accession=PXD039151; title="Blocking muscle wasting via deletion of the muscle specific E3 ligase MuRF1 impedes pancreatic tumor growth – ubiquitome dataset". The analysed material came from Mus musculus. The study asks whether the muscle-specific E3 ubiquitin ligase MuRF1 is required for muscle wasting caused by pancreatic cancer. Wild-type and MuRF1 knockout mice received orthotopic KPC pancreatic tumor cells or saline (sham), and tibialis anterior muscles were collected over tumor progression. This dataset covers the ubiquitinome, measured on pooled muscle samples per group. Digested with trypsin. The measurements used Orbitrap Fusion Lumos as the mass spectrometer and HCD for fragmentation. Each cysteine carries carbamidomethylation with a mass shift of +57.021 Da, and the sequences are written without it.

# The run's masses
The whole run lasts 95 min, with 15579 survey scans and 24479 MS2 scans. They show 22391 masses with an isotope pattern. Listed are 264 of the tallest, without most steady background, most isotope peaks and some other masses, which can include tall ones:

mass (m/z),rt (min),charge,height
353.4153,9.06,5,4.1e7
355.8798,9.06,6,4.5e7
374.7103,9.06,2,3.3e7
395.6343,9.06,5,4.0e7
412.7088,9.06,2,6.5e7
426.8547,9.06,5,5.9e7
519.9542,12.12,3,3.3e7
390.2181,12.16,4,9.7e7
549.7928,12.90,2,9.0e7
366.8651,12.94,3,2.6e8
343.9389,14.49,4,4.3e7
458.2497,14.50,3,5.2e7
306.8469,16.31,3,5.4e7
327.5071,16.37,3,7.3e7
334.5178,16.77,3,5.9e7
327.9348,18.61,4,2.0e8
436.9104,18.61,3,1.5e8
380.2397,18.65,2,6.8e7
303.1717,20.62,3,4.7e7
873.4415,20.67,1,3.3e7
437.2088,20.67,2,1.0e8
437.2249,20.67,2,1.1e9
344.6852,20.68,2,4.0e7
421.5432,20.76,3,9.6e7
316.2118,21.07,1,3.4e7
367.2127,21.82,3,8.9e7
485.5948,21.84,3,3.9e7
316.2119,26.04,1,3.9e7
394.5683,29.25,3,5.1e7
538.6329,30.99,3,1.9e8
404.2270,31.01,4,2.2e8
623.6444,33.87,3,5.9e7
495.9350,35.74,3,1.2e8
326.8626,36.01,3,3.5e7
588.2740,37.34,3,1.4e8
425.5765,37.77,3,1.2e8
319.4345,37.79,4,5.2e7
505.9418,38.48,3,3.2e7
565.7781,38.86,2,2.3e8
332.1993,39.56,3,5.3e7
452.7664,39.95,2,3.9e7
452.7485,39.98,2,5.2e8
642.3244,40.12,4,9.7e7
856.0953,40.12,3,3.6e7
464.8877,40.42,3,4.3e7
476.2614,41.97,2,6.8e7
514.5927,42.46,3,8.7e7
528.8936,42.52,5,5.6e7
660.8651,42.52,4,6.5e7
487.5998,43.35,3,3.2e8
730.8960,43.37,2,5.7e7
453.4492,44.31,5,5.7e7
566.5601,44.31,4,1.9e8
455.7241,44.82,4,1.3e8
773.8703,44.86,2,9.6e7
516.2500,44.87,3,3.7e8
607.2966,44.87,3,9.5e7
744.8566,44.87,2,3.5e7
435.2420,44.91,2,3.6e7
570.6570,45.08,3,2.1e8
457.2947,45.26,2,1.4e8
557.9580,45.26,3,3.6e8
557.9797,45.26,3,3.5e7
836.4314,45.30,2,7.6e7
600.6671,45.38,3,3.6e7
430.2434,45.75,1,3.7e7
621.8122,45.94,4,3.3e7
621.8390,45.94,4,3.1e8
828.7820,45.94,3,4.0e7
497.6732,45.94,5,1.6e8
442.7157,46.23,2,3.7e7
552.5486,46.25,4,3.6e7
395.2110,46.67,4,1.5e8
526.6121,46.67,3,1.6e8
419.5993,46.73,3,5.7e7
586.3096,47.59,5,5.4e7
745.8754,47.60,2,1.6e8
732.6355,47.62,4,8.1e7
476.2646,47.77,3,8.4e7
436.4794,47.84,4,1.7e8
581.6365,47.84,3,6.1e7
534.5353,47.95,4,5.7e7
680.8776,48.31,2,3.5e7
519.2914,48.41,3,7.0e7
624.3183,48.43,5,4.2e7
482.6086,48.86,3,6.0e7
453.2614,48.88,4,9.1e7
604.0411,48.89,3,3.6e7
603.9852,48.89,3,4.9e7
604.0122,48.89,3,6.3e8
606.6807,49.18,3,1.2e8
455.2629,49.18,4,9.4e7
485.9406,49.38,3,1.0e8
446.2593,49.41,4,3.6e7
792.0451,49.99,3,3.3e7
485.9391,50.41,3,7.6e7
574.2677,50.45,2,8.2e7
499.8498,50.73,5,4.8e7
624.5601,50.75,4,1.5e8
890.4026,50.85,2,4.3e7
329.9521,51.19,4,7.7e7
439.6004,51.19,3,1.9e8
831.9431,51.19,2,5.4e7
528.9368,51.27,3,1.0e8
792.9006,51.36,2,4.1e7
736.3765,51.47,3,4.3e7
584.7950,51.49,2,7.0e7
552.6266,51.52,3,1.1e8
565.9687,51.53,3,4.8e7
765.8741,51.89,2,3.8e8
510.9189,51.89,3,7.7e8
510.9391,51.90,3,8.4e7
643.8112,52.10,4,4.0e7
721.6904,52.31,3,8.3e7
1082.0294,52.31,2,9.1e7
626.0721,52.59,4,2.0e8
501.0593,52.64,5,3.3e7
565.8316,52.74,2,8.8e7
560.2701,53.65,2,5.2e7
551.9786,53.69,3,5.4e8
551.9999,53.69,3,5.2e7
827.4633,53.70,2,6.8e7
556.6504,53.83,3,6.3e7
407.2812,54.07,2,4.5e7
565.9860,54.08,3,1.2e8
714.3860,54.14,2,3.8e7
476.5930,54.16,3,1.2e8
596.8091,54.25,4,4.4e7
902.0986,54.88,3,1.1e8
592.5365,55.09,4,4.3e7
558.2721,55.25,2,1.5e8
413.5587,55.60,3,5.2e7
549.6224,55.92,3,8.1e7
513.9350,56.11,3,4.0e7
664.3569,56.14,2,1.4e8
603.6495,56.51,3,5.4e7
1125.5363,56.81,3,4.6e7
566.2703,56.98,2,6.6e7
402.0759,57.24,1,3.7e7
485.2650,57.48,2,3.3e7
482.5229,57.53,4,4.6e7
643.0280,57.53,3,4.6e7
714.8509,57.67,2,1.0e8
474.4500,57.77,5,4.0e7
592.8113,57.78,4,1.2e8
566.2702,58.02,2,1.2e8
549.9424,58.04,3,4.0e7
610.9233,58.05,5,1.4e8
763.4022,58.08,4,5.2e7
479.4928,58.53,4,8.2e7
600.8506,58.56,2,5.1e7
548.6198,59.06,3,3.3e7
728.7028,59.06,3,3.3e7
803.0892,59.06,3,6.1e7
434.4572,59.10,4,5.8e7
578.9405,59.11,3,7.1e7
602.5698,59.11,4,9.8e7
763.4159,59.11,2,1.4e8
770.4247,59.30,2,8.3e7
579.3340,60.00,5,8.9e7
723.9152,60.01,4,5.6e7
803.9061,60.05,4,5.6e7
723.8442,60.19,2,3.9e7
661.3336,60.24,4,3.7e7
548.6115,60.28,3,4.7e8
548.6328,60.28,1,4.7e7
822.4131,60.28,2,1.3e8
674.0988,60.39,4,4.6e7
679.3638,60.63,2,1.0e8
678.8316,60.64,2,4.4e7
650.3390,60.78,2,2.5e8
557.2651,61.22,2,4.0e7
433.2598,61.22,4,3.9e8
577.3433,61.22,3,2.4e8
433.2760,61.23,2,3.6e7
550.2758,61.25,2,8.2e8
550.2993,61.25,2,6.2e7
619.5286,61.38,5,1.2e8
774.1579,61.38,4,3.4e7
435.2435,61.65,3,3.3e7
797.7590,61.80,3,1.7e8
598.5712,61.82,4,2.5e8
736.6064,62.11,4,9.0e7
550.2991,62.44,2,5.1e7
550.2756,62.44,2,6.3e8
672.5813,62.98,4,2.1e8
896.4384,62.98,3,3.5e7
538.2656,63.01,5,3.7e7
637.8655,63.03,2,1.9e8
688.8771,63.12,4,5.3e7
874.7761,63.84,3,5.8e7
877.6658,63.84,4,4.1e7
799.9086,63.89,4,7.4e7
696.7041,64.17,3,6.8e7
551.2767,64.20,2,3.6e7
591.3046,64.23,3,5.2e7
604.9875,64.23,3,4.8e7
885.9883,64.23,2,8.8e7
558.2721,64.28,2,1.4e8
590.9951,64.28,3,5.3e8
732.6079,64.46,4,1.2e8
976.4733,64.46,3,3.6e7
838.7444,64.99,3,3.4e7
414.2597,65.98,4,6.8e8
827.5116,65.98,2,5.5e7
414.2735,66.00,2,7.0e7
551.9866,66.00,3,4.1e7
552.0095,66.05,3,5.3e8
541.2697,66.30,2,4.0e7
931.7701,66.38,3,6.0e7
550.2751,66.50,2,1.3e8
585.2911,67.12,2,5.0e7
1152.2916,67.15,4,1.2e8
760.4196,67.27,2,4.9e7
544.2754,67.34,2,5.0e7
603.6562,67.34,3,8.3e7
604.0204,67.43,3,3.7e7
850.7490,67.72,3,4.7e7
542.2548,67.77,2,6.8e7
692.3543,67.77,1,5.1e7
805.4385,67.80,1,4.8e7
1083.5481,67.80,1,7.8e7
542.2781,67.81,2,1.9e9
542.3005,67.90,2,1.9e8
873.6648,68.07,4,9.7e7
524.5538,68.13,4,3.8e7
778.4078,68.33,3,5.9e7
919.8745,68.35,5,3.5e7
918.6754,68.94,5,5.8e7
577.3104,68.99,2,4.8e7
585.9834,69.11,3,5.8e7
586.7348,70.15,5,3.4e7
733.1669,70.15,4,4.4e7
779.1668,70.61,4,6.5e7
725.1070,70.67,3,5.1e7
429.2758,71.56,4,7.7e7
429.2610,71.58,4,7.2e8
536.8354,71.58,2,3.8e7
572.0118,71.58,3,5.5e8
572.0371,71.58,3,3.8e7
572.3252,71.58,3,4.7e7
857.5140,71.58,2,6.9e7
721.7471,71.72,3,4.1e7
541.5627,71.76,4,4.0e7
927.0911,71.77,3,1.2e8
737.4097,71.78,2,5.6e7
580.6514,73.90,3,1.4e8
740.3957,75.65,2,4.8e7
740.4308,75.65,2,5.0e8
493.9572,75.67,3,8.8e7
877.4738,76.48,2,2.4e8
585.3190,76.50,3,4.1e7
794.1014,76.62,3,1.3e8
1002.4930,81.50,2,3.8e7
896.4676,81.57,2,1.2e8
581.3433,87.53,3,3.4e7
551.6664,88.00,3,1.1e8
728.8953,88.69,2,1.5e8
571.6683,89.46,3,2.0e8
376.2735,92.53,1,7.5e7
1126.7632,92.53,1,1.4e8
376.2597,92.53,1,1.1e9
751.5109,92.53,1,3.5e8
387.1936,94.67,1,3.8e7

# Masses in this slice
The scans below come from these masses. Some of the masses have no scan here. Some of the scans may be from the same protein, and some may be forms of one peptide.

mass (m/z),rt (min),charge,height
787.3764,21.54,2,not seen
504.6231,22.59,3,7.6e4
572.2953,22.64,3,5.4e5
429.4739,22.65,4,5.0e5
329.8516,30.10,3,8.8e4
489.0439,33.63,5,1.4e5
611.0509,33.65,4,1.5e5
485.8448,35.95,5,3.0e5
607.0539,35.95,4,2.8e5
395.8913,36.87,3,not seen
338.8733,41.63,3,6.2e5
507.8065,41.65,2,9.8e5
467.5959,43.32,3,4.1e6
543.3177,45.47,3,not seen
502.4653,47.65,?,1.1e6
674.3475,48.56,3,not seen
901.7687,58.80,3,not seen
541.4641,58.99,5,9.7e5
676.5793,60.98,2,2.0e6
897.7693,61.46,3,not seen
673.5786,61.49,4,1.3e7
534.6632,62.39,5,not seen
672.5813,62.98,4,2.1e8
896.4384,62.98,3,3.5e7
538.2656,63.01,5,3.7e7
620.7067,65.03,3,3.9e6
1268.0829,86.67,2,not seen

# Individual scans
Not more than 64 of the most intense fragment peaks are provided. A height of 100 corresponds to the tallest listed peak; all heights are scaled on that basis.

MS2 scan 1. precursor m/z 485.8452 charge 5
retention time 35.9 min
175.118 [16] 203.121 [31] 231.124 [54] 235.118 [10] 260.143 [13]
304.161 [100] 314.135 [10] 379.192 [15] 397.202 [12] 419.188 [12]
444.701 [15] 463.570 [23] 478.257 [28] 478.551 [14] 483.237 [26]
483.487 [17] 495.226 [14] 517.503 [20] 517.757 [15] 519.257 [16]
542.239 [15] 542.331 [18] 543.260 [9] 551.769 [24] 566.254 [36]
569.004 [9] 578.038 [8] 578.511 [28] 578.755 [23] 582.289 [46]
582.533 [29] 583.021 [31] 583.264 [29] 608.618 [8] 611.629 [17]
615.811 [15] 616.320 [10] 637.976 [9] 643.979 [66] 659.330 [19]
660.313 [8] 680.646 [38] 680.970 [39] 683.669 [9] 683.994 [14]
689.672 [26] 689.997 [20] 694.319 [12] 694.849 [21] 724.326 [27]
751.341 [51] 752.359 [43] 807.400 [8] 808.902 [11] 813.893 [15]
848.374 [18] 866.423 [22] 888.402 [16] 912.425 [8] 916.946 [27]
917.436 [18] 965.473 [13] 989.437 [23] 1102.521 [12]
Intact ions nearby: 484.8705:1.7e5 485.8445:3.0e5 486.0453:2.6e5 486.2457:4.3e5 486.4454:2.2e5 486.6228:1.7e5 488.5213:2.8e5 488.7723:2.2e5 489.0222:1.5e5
Ion assignments: {"y1": 175.118, "y2": 304.161, "y3": 419.188, "y4": 566.254, "y5": 694.319, "y6": 751.341, "y7": 888.402, "y7++": 444.701, "y8": 989.437, "y8++": 495.226, "y9": 1102.521, "y9++": 551.769, "y10++": 615.811, "y11++": 659.330, "y12++": 694.849, "y12+++": 463.570, "y13++": 752.359, "y14++": 808.902, "y15++": 866.423, "y16++": 916.946, "y16+++": 611.629, "y17++": 965.473, "y17+++": 643.979, "y18+++": 689.672, "b9++": 519.257, "y9-NH3++": 543.260, "b4-H2O": 478.257, "a2": 203.121, "int HP": 235.118, "int MK": 260.143, "int PTD": 314.135, "int MKH": 397.202}
Interpretation: VMKHPTDLDASKITHGQFDER (high, 99%)

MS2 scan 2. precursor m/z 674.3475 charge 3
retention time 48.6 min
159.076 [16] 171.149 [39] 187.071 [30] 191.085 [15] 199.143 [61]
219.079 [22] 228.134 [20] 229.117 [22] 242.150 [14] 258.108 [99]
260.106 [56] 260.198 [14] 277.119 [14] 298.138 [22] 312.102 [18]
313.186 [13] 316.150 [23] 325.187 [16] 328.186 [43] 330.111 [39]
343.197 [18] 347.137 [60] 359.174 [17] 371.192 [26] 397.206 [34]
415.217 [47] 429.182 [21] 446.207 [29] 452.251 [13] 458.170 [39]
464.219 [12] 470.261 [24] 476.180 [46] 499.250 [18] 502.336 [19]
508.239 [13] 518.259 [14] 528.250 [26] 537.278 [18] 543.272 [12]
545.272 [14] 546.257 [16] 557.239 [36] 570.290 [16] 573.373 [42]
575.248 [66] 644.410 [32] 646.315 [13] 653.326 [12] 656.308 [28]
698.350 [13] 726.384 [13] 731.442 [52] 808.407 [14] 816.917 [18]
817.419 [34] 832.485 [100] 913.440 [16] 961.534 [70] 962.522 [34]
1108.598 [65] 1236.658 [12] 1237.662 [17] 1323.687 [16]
Ion assignments: {"y2": 260.198, "y3": 502.336, "y4": 573.373, "y5": 644.410, "y6": 731.442, "y7": 832.485, "y8": 961.534, "y9": 1108.598, "y10": 1236.658, "y11": 1323.687, "y13++": 726.384, "b2": 187.071, "b3": 258.108, "b4": 371.192, "b5": 499.250, "b6": 570.290, "b8": 698.350, "b10": 913.440, "y15-H2O++": 816.917, "y15-NH3++": 817.419, "a2": 159.076, "a4": 343.197, "int ALQ": 313.186, "y10 M+1": 1237.662}
Interpretation: ADALQAGASQFETSAAK(+114.04)LK (high, 99%)

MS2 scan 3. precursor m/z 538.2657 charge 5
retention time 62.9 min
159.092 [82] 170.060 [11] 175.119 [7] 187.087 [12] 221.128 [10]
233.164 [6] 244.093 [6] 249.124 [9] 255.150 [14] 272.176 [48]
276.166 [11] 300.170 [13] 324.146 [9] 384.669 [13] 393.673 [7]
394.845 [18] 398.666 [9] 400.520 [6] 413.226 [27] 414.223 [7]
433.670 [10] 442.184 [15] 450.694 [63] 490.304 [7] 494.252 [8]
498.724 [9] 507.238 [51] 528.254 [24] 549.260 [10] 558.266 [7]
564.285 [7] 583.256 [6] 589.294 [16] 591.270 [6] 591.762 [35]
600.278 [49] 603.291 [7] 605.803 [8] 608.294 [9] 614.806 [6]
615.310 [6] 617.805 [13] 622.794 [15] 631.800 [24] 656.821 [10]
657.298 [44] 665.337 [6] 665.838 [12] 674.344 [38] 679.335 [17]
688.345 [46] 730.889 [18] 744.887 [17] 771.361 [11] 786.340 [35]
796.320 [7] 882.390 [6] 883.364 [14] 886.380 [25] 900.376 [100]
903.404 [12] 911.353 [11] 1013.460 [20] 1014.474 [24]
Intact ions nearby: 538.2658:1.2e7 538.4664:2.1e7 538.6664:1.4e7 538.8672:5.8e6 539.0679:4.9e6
Ion assignments: {"y1": 175.119, "y2": 276.166, "y3": 413.226, "y4": 528.254, "y5": 657.298, "y6": 786.340, "y6++": 393.673, "y7": 900.376, "y7++": 450.694, "y8": 1013.460, "y8++": 507.238, "y9++": 600.278, "y9+++": 400.520, "y10++": 656.821, "b4": 494.252, "b5": 608.294, "b6": 771.361, "b7": 886.380, "b8": 1014.474, "b9++": 558.266, "b10++": 631.800, "b11++": 688.345, "b12++": 744.887, "y6-H2O++": 384.669, "y7-NH3": 883.364, "y7-NH3++": 442.184, "y8-NH3++": 498.724, "y9-NH3++": 591.762, "b5-NH3": 591.270, "b9-H2O++": 549.260, "b10-H2O++": 622.794, "b11-H2O++": 679.335, "int TF-CO": 221.128, "int NE": 244.093, "int TF": 249.124, "int IW-CO": 272.176, "int IW": 300.170, "int WH": 324.146, "int KTFL": 490.304, "immonium W": 159.092}
Interpretation: GIWHNYDKTFLIWINEEDHTR (high, 99%)

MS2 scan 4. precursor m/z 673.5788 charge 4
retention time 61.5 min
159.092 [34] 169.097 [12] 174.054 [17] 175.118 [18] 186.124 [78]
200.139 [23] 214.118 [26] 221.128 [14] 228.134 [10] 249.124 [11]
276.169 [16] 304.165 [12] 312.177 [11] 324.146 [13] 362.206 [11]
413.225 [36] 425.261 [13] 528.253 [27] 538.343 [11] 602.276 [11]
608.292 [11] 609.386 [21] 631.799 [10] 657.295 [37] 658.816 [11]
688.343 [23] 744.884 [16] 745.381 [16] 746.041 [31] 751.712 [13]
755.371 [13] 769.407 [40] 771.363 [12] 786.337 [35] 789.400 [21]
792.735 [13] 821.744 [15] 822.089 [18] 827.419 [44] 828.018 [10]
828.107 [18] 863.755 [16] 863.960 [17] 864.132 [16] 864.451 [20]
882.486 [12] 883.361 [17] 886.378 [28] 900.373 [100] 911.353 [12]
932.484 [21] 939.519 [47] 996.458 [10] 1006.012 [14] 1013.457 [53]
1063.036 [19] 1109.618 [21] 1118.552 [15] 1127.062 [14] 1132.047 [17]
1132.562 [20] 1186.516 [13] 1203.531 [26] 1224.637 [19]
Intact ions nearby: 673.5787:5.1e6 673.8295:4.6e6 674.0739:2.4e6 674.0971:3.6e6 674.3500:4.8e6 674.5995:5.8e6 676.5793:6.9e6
Against scan 3, this peptide measures about 3.99 Da heavier. The peaks in common include scan 3's y1, y2, y3, y4, y5, y6, y7 and y8. Moved by the same mass, divided by the ion's charge: that scan's y9++ to 602.276, y10++ to 658.816.
Ion assignments: {"y1": 175.118, "y2": 276.169, "y3": 413.225, "y4": 528.253, "y5": 657.295, "y6": 786.337, "y7": 900.373, "y8": 1013.457, "y9": 1203.531, "y9++": 602.276, "y10++": 658.816, "b5": 608.292, "b6": 771.363, "b7": 886.378, "b10++": 631.799, "b11++": 688.343, "b12++": 744.884, "y7-NH3": 883.361, "y9-NH3": 1186.516, "b8-H2O": 996.458, "int TFL": 362.206, "immonium W": 159.092, "b12++ M+1": 745.381}
Interpretation: GIWHNYDKTFLIW(+3.99)INEEDHTR (fairly high, 90%)

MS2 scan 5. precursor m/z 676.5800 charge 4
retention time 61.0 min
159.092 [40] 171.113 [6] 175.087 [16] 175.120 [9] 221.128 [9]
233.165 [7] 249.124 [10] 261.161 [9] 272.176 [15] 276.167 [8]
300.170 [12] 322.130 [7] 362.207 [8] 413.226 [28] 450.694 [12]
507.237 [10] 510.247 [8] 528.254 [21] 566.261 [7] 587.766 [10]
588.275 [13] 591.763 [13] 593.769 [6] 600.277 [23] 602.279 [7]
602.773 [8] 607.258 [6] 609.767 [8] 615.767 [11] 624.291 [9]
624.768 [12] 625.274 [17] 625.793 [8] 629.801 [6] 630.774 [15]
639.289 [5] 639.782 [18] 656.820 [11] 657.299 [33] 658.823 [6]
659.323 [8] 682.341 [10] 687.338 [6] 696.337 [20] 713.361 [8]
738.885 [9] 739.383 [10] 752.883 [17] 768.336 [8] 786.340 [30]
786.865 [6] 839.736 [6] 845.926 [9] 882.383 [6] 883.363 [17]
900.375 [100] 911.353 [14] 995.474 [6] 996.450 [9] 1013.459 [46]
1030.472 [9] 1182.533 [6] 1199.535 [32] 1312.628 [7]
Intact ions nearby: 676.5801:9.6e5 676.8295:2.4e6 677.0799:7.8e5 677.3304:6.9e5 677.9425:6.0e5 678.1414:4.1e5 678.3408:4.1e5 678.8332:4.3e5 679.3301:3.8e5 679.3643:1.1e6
Against scan 3, the neutral mass is about 16.00 Da heavier. The peaks in common include scan 3's y5, y6, y7, y7++, y8, y8++, y9++ and y10++. Moved by the same mass, divided by the ion's charge: scan 3's b4 to 510.247, b5 to 624.291, b8 to 1030.472, b9++ to 566.261, b11++ to 696.337.
Ion assignments: {"y1": 175.120, "y2": 276.167, "y3": 413.226, "y4": 528.254, "y5": 657.299, "y6": 786.340, "y7": 900.375, "y7++": 450.694, "y8": 1013.459, "y8++": 507.237, "y9": 1199.535, "y9++": 600.277, "y10": 1312.628, "y10++": 656.820, "y11++": 713.361, "b2": 171.113, "b4": 510.247, "b5": 624.291, "b8": 1030.472, "b9++": 566.261, "b11++": 696.337, "b12++": 752.883, "b13++": 845.926, "y5-H2O": 639.289, "y6-H2O": 768.336, "y7-NH3": 883.363, "y8-NH3": 996.450, "y9-NH3": 1182.533, "y9-NH3++": 591.763, "b5-NH3": 607.258, "b11-H2O++": 687.338, "int TF-CO": 221.128, "int FL-CO": 233.165, "int TF": 249.124, "int FL": 261.161, "int IW-CO": 272.176, "int IW": 300.170, "int TFL": 362.207, "immonium W": 159.092}
Interpretation: GIW(+15.99)HNYDKTFLIWINEEDHTR (medium, 65%); alternatively GIWH(+15.99)NYDKTFLIWINEEDHTR (very low, 10%)

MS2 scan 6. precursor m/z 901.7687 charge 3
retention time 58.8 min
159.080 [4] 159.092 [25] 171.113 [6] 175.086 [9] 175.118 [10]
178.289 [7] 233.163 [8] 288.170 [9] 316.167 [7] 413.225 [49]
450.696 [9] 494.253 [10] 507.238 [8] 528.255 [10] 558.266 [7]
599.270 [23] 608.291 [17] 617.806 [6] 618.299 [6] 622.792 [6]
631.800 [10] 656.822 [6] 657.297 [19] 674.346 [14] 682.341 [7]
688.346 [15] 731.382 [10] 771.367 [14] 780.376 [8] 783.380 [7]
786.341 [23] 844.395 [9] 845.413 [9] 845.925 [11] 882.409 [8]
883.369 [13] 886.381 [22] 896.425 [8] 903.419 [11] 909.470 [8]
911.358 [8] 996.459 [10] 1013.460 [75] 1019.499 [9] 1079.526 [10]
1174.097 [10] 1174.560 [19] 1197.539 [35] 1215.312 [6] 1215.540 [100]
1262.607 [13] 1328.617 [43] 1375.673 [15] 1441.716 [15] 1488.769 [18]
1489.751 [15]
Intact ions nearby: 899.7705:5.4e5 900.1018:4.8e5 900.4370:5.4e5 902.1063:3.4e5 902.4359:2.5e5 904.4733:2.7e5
Compared with scan 3, the neutral mass is about 15.99 Da heavier. Recurring here: that scan's y1, y3, y4, y5, y6, y7++, y8 and y8++.
Ion assignments: {"y1": 175.118, "y3": 413.225, "y4": 528.255, "y5": 657.297, "y6": 786.341, "y7++": 450.696, "y8": 1013.460, "y8++": 507.238, "y9": 1215.540, "y10": 1328.617, "y11": 1441.716, "y13++": 845.413, "y14++": 909.470, "b2": 171.113, "b4": 494.253, "b5": 608.291, "b6": 771.367, "b7": 886.381, "b9++": 558.266, "b10": 1262.607, "b10++": 631.800, "b11": 1375.673, "b11++": 688.346, "b12": 1488.769, "b13++": 845.925, "y7-NH3": 883.369, "y9-H2O": 1197.539, "y9-H2O++": 599.270, "b8-H2O": 996.459, "b10-H2O++": 622.792, "b17-H2O++": 1079.526, "int IW(+15.99)-CO": 288.170, "int IW(+15.99)": 316.167, "immonium W": 159.092}
Interpretation: GIWHNYDKTFLIW(+15.99)INEEDHTR (fairly high, 90%)

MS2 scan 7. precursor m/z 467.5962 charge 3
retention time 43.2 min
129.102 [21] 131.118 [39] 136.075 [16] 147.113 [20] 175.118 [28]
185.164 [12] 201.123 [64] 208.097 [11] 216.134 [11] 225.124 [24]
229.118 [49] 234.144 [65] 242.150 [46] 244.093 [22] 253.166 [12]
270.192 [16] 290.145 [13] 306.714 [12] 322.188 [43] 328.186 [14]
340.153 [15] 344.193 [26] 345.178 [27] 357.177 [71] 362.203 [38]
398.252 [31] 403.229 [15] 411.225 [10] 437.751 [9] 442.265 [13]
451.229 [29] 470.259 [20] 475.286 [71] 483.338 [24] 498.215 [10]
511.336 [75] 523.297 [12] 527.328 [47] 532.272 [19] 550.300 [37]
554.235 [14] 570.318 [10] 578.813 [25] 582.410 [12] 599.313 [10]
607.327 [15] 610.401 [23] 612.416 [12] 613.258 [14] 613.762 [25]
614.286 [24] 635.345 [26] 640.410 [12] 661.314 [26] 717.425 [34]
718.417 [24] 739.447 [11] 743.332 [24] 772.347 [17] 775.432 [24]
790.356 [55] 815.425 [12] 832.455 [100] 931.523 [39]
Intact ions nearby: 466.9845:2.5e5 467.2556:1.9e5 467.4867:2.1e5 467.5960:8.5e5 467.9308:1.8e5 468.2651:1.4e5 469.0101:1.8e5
Ion assignments: {"y1": 147.113, "y2": 234.144, "y3": 362.203, "y4": 475.286, "y5": 717.425, "y6": 832.455, "y7": 931.523, "b2": 242.150, "b3": 357.177, "b4": 470.259, "y1-H2O": 129.102, "y2-H2O": 216.134, "y3-H2O": 344.193, "y3-NH3": 345.178, "y6-NH3": 815.425, "y10-H2O++": 635.345, "b2-NH3": 225.124, "b3-NH3": 340.153, "a4": 442.265, "int DLV": 328.186, "int DK(+114.04)LQ": 599.313}
Interpretation: LQDLVDK(+114.04)LQSK (high, 99%)

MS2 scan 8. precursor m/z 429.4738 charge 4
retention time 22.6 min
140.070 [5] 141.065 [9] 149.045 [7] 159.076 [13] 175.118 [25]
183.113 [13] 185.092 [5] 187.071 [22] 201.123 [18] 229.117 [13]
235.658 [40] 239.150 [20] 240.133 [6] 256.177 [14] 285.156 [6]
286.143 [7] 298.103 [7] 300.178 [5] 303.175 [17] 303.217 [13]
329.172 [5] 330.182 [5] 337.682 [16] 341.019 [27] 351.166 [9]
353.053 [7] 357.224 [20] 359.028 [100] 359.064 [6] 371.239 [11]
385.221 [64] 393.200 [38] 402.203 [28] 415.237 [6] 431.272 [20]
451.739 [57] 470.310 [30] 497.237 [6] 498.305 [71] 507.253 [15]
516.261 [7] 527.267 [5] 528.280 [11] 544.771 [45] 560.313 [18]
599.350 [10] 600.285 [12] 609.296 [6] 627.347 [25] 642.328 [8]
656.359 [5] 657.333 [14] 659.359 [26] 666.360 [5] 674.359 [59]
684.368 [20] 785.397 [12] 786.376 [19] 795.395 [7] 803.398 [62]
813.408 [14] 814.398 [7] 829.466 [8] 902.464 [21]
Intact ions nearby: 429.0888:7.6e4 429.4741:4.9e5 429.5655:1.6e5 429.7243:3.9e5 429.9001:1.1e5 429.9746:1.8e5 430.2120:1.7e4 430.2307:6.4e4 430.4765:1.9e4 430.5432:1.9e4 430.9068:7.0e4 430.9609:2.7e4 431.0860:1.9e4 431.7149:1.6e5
Ion assignments: {"y1": 175.118, "y2": 303.217, "y3": 431.272, "y4": 560.313, "y5": 674.359, "y5++": 337.682, "y6": 803.398, "y6++": 402.203, "y7": 902.464, "y7++": 451.739, "y8++": 516.261, "y9++": 544.771, "y10++": 609.296, "b2": 256.177, "b3": 385.221, "b4": 498.305, "b5": 627.347, "b6": 684.368, "b7": 813.408, "y5-H2O": 656.359, "y5-NH3": 657.333, "y5-NH3++": 329.172, "y6-H2O": 785.397, "y6-NH3": 786.376, "y6-H2O++": 393.200, "y8-H2O++": 507.253, "y10-H2O++": 600.285, "b2-NH3": 239.150, "b6-H2O": 666.360, "b7-H2O": 795.395, "a3": 357.224, "a4": 470.310, "a5": 599.350, "int EG-CO": 159.076, "int EG": 187.071, "int EV-CO": 201.123, "int EV": 229.117, "int RELE": 528.280}
Interpretation: VRELEGEVENEQKR (high, 99%)

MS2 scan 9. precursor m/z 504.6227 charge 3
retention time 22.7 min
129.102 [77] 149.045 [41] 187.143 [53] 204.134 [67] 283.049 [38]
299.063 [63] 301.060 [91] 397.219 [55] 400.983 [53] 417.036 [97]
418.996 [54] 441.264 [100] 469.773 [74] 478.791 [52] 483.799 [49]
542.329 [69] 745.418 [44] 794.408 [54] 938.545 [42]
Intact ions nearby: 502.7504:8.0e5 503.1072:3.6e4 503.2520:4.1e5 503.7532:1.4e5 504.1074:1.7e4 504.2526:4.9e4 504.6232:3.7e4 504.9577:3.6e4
Ion assignments: {"y2": 204.134, "y6": 542.329, "y8++": 441.264, "y9": 938.545, "y9++": 469.773, "y1-H2O": 129.102, "int GPK(+114.04)": 397.219}
Interpretation: KSSATVGPK(+114.04)APAVGK (fairly high, 90%)

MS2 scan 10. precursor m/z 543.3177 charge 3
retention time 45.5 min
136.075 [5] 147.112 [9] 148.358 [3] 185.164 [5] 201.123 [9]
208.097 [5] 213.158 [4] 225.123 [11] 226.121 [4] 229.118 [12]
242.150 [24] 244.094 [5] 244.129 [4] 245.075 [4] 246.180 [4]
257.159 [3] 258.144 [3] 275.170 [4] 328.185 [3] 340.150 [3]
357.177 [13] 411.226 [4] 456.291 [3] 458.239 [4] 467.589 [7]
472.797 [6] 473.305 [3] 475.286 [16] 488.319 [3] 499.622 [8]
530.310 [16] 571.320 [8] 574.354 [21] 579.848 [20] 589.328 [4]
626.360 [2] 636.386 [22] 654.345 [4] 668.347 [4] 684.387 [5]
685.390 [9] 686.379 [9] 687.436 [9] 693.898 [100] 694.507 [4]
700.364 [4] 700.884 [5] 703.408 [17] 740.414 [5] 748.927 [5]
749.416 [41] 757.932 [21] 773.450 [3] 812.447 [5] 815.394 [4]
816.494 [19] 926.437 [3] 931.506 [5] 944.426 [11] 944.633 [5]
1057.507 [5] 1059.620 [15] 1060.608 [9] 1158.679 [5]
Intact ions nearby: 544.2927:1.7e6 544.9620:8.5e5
Against scan 7, this peptide measures about 227.16 Da heavier. Shared peaks include that scan's b2, b3 and y1. Shifted by that mass: scan 7's y6 to 1059.620 (y8 here), y7 to 1158.679 (y9 here).
Ion assignments: {"y1": 147.112, "y2": 246.180, "y3": 488.319, "y5": 703.408, "y6": 816.494, "y7++": 472.797, "y8": 1059.620, "y8++": 530.310, "y9": 1158.679, "y9++": 579.848, "y10++": 636.386, "y11++": 693.898, "y12++": 757.932, "b2": 242.150, "b3": 357.177, "b7": 812.447, "y5-H2O": 685.390, "y5-NH3": 686.379, "y12-H2O++": 748.927, "y12-NH3++": 749.416, "b2-NH3": 225.123, "b3-NH3": 340.150, "int LV-CO": 185.164, "int DL-CO": 201.123, "int LV": 213.158, "int DL": 229.118, "int QD": 244.094, "int DK": 244.129, "int DLV": 328.185, "int LQSK(+114.04)": 571.320}
Interpretation: LQDLVDKLQSK(+114.04)VK (medium, 80%); alternatively LQDLVDKLQSKVK(+114.04) (very low, 15%)

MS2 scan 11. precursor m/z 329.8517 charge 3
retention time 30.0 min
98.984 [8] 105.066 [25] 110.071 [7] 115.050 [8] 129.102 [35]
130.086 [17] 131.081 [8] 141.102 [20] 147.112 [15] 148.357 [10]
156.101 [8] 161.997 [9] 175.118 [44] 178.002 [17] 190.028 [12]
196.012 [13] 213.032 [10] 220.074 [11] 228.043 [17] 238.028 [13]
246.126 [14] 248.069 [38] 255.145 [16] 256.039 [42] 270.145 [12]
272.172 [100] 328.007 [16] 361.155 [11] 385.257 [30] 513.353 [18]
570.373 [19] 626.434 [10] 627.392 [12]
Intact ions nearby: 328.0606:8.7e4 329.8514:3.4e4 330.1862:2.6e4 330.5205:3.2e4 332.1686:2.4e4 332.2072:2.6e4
Ion assignments: {"y1": 175.118, "y2": 272.172, "y3": 385.257, "y4": 627.392, "b2": 248.069, "b3": 361.155, "y2-NH3": 255.145, "a2": 220.074}
Interpretation: SCIK(+114.04)IPR (high, 99%)

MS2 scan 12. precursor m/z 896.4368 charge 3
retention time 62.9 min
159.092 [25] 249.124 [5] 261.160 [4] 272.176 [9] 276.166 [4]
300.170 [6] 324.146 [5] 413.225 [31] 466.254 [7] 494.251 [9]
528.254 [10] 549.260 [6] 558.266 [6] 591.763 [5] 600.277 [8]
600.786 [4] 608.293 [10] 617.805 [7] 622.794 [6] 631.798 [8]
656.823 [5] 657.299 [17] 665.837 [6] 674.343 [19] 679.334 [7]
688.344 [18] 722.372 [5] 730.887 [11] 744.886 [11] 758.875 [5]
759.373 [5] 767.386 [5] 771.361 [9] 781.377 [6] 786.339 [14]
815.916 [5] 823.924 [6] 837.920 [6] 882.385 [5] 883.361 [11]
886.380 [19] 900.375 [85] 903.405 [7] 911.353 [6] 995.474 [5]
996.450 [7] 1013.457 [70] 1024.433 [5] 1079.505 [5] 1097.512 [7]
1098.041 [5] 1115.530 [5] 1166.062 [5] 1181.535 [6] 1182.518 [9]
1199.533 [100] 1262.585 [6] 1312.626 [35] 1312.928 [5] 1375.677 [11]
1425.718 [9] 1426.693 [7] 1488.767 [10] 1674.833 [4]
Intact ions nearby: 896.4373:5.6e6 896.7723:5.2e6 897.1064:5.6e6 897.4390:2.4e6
Same neutral mass as scan 3, in a different charge state and at about the same time. Shared peaks include that scan's y3, y4, y5, y6, y7, y8, y9++ and y10++.
Ion assignments: {"y2": 276.166, "y3": 413.225, "y4": 528.254, "y5": 657.299, "y6": 786.339, "y7": 900.375, "y8": 1013.457, "y9": 1199.533, "y9++": 600.277, "y10": 1312.626, "y10++": 656.823, "y11": 1425.718, "y17++": 1097.512, "y18++": 1166.062, "b4": 494.251, "b5": 608.293, "b6": 771.361, "b7": 886.380, "b9": 1115.530, "b9++": 558.266, "b10": 1262.585, "b10++": 631.798, "b11": 1375.677, "b11++": 688.344, "b12": 1488.767, "b12++": 744.886, "b13": 1674.833, "b13++": 837.920, "y7-H2O": 882.385, "y7-NH3": 883.361, "y9-H2O": 1181.535, "y9-NH3": 1182.518, "y9-NH3++": 591.763, "b8-H2O": 996.450, "b9-H2O++": 549.260, "b10-H2O++": 622.794, "b11-H2O++": 679.334, "a4": 466.254, "int TF": 249.124, "int FL": 261.160, "int IW-CO": 272.176, "int IW": 300.170, "int WH": 324.146, "immonium W": 159.092}
Interpretation: GIWHNYDKTFLIWINEEDHTR (high, 99%)

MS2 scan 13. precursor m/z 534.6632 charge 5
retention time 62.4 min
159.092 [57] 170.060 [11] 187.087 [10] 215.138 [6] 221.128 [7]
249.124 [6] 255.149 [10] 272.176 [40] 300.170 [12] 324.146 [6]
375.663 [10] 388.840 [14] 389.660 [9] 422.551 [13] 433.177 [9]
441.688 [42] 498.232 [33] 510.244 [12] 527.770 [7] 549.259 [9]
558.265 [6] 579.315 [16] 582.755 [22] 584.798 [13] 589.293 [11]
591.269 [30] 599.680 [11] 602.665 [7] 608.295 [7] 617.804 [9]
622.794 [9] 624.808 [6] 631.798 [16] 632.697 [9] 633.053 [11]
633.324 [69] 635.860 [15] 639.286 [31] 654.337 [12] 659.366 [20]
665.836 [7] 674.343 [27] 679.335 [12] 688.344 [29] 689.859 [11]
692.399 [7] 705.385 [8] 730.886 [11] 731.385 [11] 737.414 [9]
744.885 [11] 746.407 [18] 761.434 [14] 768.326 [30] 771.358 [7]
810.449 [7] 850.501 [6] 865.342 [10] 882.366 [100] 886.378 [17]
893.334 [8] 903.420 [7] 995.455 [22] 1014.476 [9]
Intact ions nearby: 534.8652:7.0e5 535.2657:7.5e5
Ion assignments: {"y4": 510.244, "y5": 639.286, "y6": 768.326, "y7": 882.366, "y7++": 441.688, "y8": 995.455, "y8++": 498.232, "y9++": 591.269, "b5": 608.295, "b6": 771.358, "b7": 886.378, "b8": 1014.476, "b9++": 558.265, "b10++": 631.798, "b11++": 688.344, "b12++": 744.885, "y6-H2O++": 375.663, "y7-NH3": 865.342, "y7-NH3++": 433.177, "y9-NH3++": 582.755, "b9-H2O++": 549.259, "b10-H2O++": 622.794, "b11-H2O++": 679.335, "int TF-CO": 221.128, "int TF": 249.124, "int IW-CO": 272.176, "int IW": 300.170, "int WH": 324.146, "immonium W": 159.092}
Interpretation: GIWHNYDKTFLIWINEED(-18.01)HTR (low, 50%); alternatively GIWHNYDKTFLIWINEEDHT(-18.01)R (very low, 35%)

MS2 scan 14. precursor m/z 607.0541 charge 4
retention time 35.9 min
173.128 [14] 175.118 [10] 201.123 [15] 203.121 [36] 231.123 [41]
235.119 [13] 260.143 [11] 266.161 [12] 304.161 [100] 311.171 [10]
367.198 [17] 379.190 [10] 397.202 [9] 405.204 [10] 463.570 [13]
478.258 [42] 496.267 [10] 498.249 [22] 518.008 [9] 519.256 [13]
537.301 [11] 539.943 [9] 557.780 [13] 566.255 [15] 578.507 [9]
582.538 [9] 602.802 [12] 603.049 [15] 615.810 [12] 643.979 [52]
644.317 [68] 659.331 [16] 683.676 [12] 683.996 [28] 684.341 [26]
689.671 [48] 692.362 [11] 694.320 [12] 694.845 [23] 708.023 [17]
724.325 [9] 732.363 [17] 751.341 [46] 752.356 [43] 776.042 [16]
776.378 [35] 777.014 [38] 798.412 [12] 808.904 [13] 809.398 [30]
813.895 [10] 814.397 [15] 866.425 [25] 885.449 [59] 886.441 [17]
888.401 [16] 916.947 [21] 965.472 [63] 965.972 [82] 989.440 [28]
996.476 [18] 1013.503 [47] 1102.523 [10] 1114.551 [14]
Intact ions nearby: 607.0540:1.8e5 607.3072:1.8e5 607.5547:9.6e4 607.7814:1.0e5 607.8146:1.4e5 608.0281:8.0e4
Same neutral mass as scan 1, in a different charge state and at about the same time. Shared peaks include that scan's y12+++, y13++, y14++, y15++, y16++, y17++, y17+++ and y18+++.
Ion assignments: {"y1": 175.118, "y2": 304.161, "y4": 566.255, "y5": 694.320, "y6": 751.341, "y7": 888.401, "y8": 989.440, "y9": 1102.523, "y10++": 615.810, "y11++": 659.331, "y12++": 694.845, "y12+++": 463.570, "y13++": 752.356, "y14++": 808.904, "y15++": 866.425, "y16++": 916.947, "y17++": 965.472, "y17+++": 643.979, "y18+++": 689.671, "y19+++": 732.363, "y20+++": 776.042, "b4": 496.267, "b7": 809.398, "b7++": 405.204, "b9++": 519.256, "b19+++": 708.023, "b4-H2O": 478.258, "a2": 203.121, "p-NH3++++": 602.802, "int HP": 235.119, "int MK": 260.143, "int KH": 266.161, "int MKH": 397.202, "p-NH3++++ M+1": 603.049, "y17+++ M+1": 644.317, "y20+++ M+1": 776.378, "y17++ M+1": 965.972}
Interpretation: VMKHPTDLDASKITHGQFDER (high, 99%)
Probable co-eluting peptide: VTQSNFAVGYK [z=2] - b2 201.123, y3 367.198, y5 537.301, y7 798.412, y8 885.449, y9 1013.503, y10 1114.551

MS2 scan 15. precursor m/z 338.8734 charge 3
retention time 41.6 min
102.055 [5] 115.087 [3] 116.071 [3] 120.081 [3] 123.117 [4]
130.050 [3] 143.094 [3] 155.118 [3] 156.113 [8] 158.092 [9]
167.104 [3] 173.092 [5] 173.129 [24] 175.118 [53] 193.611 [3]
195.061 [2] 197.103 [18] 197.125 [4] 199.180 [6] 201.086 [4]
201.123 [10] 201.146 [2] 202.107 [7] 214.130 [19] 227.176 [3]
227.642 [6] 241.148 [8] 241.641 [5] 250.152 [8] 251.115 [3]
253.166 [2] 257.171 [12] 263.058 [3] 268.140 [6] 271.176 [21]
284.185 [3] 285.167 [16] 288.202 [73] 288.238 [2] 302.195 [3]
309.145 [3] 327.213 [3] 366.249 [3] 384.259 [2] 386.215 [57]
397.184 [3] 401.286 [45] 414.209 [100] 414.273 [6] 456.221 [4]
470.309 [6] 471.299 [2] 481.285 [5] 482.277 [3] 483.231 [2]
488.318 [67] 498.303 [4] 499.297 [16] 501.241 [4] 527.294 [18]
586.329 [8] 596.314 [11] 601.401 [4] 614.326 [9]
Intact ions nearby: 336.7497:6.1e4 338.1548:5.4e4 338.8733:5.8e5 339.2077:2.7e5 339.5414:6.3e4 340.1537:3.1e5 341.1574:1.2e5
Ion assignments: {"y1": 175.118, "y2": 288.202, "y3": 401.286, "y3++": 201.146, "y4": 488.318, "y5": 601.401, "b2": 214.130, "b3": 285.167, "b4": 414.209, "b5": 527.294, "b6": 614.326, "y1-NH3": 158.092, "y2-NH3": 271.176, "y3-NH3": 384.259, "y4-H2O": 470.309, "b2-NH3": 197.103, "b3-NH3": 268.140, "b4-NH3": 397.184, "b6-H2O": 596.314, "a3": 257.171, "a4": 386.215, "a5": 499.297, "a6": 586.329, "int AE-CO": 173.092, "int LS-CO": 173.129, "int LL-CO": 199.180, "int AE": 201.086, "int LS": 201.123, "int LL": 227.176, "immonium E": 102.055}
Interpretation: GRAELSLLR (high, 99%)

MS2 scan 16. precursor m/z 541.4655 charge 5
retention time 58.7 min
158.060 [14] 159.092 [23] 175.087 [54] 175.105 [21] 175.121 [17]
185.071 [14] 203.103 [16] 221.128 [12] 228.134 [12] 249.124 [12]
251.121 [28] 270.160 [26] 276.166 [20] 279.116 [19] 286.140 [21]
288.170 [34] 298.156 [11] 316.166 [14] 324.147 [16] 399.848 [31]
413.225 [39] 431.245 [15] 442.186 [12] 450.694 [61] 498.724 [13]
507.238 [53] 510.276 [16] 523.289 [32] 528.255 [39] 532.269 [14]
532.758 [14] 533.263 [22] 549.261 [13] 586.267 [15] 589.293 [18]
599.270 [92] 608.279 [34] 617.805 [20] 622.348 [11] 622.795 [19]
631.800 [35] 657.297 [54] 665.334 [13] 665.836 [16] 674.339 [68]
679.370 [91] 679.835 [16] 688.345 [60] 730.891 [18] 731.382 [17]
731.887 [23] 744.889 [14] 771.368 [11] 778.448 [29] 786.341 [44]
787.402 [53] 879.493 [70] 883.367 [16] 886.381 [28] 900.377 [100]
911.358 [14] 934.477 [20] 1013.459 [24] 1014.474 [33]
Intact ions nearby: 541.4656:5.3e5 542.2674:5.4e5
The same neutral mass as scan 6, in a different charge state and at about the same time. Shared peaks include scan 6's y1, y3, y4, y5, y6, y7++, y8 and y8++.
Ion assignments: {"y1": 175.121, "y2": 276.166, "y3": 413.225, "y4": 528.255, "y5": 657.297, "y6": 786.341, "y7": 900.377, "y7++": 450.694, "y8": 1013.459, "y8++": 507.238, "y9++": 608.279, "b6": 771.368, "b7": 886.381, "b8": 1014.474, "b10++": 631.800, "b11++": 688.345, "b12++": 744.889, "y7-NH3": 883.367, "y7-NH3++": 442.186, "y8-NH3++": 498.724, "y9-H2O++": 599.270, "b9-H2O++": 549.261, "b10-H2O++": 622.795, "b11-NH3++": 679.835, "int TF-CO": 221.128, "int IN": 228.134, "int TF": 249.124, "int IW(+15.99)-CO": 288.170, "int IW(+15.99)": 316.166, "int WH": 324.147, "immonium W": 159.092}
Interpretation: GIWHNYDKTFLIW(+15.99)INEEDHTR (fairly high, 90%)

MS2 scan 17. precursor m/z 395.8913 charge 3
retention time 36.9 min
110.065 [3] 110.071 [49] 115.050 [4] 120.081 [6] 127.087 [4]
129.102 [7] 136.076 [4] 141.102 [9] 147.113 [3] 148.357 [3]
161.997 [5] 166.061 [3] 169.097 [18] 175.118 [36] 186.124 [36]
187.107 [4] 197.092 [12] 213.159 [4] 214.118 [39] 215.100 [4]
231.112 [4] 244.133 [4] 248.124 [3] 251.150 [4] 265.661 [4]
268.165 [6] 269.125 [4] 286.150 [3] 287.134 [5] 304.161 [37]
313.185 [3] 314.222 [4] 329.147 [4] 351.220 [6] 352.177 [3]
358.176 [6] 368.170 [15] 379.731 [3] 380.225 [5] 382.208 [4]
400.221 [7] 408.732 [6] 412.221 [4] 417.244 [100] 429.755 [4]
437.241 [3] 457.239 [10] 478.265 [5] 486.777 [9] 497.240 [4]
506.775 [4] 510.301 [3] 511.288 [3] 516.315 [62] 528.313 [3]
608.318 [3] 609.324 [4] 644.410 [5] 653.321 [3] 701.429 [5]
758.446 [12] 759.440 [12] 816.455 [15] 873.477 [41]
Ion assignments: {"y1": 175.118, "y2": 304.161, "y3": 417.244, "y4": 516.315, "y5": 758.446, "y5++": 379.731, "y6": 873.477, "y6++": 437.241, "y7++": 486.777, "b2": 214.118, "b3": 313.185, "y2-H2O": 286.150, "y2-NH3": 287.134, "y3-NH3": 400.221, "y7-NH3++": 478.265, "b2-NH3": 197.092, "b5-NH3": 653.321, "a2": 186.124, "int VD-CO": 187.107, "int VL": 213.159, "int VD": 215.100, "int NVD": 329.147, "int VDK(+114.04)": 457.239}
Interpretation: VNVDK(+114.04)VLER (high, 99%)

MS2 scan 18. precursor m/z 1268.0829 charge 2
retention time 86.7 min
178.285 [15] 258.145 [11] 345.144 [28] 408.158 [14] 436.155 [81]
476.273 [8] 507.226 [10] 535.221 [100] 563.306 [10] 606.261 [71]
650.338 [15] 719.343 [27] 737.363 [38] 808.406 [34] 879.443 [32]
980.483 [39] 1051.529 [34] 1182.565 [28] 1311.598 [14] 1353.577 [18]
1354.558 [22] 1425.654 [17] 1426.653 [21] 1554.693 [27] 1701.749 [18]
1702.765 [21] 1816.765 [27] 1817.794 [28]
Ion assignments: no assignments
Interpretation: no confident match

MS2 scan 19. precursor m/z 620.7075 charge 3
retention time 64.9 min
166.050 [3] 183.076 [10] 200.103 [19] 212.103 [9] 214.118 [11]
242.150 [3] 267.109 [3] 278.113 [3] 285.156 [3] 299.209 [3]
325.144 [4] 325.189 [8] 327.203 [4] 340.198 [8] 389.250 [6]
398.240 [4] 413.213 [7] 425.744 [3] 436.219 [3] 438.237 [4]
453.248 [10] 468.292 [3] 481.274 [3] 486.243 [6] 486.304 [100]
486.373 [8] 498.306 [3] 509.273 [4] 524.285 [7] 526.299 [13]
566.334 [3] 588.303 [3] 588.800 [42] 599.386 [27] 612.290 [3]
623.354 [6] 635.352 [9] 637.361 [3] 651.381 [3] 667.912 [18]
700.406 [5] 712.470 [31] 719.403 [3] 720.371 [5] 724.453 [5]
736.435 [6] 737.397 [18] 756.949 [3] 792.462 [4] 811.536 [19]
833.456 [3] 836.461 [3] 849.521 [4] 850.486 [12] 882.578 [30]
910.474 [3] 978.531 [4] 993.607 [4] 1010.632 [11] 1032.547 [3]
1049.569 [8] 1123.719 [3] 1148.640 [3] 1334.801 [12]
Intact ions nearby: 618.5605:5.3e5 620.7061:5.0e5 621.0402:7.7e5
Ion assignments: {"y2": 389.250, "y3": 486.304, "y4": 599.386, "y5": 712.470, "y6": 811.536, "y7": 882.578, "y8": 1010.632, "y9": 1123.719, "y11": 1334.801, "y11++": 667.912, "y12++": 724.453, "b2": 200.103, "b5": 413.213, "b6": 526.299, "b7": 623.354, "b8": 737.397, "b9": 850.486, "b10": 978.531, "b11": 1049.569, "b12": 1148.640, "y3-H2O": 468.292, "y8-NH3": 993.607, "b2-NH3": 183.076, "b6-NH3": 509.273, "b8-NH3": 720.371, "b9-NH3": 833.456, "b11-NH3": 1032.547, "a6": 498.306, "int PN": 212.103, "int GGV": 214.118, "int IQ": 242.150, "int LPN": 325.189, "int GGVL": 327.203, "int PK(+114.04)": 340.198, "int PNIQ": 453.248, "int PNIQA": 524.285}
Interpretation: AQGGVLPNIQAVLLPK(+114.04)K (fairly high, 95%)

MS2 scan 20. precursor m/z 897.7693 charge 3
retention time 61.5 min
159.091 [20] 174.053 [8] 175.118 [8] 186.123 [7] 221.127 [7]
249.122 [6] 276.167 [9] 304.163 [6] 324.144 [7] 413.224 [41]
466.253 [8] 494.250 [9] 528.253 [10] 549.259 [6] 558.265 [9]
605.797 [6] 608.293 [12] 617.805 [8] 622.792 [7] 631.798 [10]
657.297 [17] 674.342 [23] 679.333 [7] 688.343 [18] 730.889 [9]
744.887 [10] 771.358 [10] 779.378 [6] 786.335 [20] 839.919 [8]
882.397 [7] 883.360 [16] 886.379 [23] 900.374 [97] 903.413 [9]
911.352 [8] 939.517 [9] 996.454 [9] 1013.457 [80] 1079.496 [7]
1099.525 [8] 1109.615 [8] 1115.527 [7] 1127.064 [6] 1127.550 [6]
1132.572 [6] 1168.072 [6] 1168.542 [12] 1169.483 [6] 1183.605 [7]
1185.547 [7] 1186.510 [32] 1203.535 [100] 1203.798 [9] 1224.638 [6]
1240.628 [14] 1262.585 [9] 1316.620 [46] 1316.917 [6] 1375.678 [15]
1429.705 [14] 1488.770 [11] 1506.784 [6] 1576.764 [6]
The same neutral mass as scan 4, in a different charge state and at about the same time. Recurring here: scan 4's y2, y3, y4, y5, y6, y7, y8 and y9.
Ion assignments: {"y1": 175.118, "y2": 276.167, "y3": 413.224, "y4": 528.253, "y5": 657.297, "y6": 786.335, "y7": 900.374, "y8": 1013.457, "y9": 1203.535, "y10": 1316.620, "y11": 1429.705, "y12": 1576.764, "y17++": 1099.525, "y18++": 1168.072, "b4": 494.250, "b5": 608.293, "b6": 771.358, "b7": 886.379, "b9": 1115.527, "b9++": 558.265, "b10": 1262.585, "b10++": 631.798, "b11": 1375.678, "b11++": 688.343, "b12": 1488.770, "b12++": 744.887, "b13++": 839.919, "y7-NH3": 883.360, "y9-NH3": 1186.510, "b8-H2O": 996.454, "b9-H2O++": 549.259, "b10-H2O++": 622.792, "b11-H2O++": 679.333, "a4": 466.253, "int TF-CO": 221.127, "int TF": 249.122, "int IW(+3.99)": 304.163, "int WH": 324.144, "immonium W": 159.091}
Interpretation: GIWHNYDKTFLIW(+3.99)INEEDHTR (fairly high, 90%)

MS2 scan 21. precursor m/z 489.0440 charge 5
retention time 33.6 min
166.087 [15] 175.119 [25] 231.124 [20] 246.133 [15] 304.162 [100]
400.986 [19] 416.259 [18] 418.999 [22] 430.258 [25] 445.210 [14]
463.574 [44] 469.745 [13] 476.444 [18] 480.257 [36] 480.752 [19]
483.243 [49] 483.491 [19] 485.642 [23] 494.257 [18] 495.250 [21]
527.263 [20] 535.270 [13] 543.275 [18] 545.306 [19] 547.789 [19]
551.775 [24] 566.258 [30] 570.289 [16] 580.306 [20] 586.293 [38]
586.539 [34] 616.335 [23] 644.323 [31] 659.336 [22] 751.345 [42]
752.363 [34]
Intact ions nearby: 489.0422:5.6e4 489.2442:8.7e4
Compared with scan 1, the neutral mass is about 15.99 Da heavier. The peaks in common include scan 1's y1, y2, y4, y6, y9++, y11++, y12+++ and y13++. Shifted by that mass, divided by the ion's charge: scan 1's b9++ to 527.263.
Ion assignments: {"y1": 175.119, "y2": 304.162, "y4": 566.258, "y6": 751.345, "y9++": 551.775, "y11++": 659.336, "y12+++": 463.574, "y13++": 752.363, "b8++": 469.745, "b9++": 527.263, "b4-H2O": 494.257, "b4-NH3": 495.250, "p-NH3^5": 485.642}
Interpretation: VM(+15.99)KHPTDLDASKITHGQFDER (fairly high, 90%)

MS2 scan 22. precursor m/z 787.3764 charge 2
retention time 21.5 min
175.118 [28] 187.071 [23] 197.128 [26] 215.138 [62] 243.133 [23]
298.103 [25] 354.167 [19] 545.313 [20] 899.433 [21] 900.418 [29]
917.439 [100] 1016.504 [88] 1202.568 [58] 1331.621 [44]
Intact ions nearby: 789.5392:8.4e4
Ion assignments: {"y1": 175.118, "y3": 545.313, "y6": 917.439, "y7": 1016.504, "y9": 1202.568, "y10": 1331.621, "b2": 243.133, "y6-H2O": 899.433, "y6-NH3": 900.418, "b3-H2O": 354.167, "a2": 215.138, "int EG": 187.071}
Interpretation: ELEGEVENEQK(+114.04)R (high, 99%)

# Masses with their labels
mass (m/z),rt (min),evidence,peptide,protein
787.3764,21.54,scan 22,ELEGEVENEQK(+114.04)R,Myh1 (or a close relative)
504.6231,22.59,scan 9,KSSATVGPK(+114.04)APAVGK,H2ax
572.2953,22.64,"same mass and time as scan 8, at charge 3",VRELEGEVENEQKR,Myh1 (or a close relative)
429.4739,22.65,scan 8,VRELEGEVENEQKR,Myh1 (or a close relative)
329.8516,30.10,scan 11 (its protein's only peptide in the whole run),SCIK(+114.04)IPR,Zfyve16 (rests on one peptide)
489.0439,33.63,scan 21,VM(+15.99)KHPTDLDASKITHGQFDER,Ckmt2
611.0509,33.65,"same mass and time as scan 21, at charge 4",VM(+15.99)KHPTDLDASKITHGQFDER,Ckmt2
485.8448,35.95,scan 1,VMKHPTDLDASKITHGQFDER,Ckmt2
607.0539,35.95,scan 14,VMKHPTDLDASKITHGQFDER,Ckmt2
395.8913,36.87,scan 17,VNVDK(+114.04)VLER,Vamp2 (or a close relative)
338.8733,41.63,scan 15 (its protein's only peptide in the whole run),GRAELSLLR,Tapt1 (rests on one peptide)
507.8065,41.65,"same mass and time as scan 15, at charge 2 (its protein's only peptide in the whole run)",GRAELSLLR,Tapt1 (rests on one peptide)
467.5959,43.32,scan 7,LQDLVDK(+114.04)LQSK,Myh1
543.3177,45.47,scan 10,LQDLVDKLQSK(+114.04)VK (site uncertain),Myh1
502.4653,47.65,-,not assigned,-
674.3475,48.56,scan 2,ADALQAGASQFETSAAK(+114.04)LK,Vamp2 (or a close relative)
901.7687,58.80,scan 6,GIWHNYDKTFLIW(+15.99)INEEDHTR,Ckmt2
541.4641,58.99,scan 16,GIWHNYDKTFLIW(+15.99)INEEDHTR,Ckmt2
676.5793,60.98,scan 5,GIW(+15.99)HNYDKTFLIWINEEDHTR (uncertain),"Ckmt2, if the peptide is right"
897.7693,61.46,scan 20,GIWHNYDKTFLIW(+3.99)INEEDHTR,Ckmt2
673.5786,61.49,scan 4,GIWHNYDKTFLIW(+3.99)INEEDHTR,Ckmt2
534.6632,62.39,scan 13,GIWHNYDKTFLIWINEED(-18.01)HTR (site uncertain),Ckmt2
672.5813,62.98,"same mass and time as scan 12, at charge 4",GIWHNYDKTFLIWINEEDHTR,Ckmt2
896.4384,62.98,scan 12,GIWHNYDKTFLIWINEEDHTR,Ckmt2
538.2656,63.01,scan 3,GIWHNYDKTFLIWINEEDHTR,Ckmt2
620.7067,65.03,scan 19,AQGGVLPNIQAVLLPK(+114.04)K,H2ax (or a close relative)
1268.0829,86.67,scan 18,not assigned,-

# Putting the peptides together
- Scans 1, 3, 4, 6, 12, 13, 14, 16, 20 and 21: 2 peptides of Creatine kinase S-type, mitochondrial (Ckmt2, Q6P8J7). These scans cover residues 138-158 and 250-270 of its 419 residues. Scan 5 may belong here too.
- Scans 2 and 17: 2 peptides of Vesicle-associated membrane protein 2 (Vamp2, P63044). These scans cover residues 48-56 and 67-85 of its 116 residues. Each could also come from a close relative.
- Scans 7, 8, 10 and 22: 4 peptides of Myosin-1 (Myh1, Q5SX40). These scans cover residues 1826-1839 and 1871-1883 of its 1942 residues. 2 of the peptides could also come from a close relative.
- Scans 9 and 19: 2 peptides of Histone H2AX (H2ax, P27661). These scans cover residues 104-134 of its 143 residues. 1 of the peptides could also come from a close relative.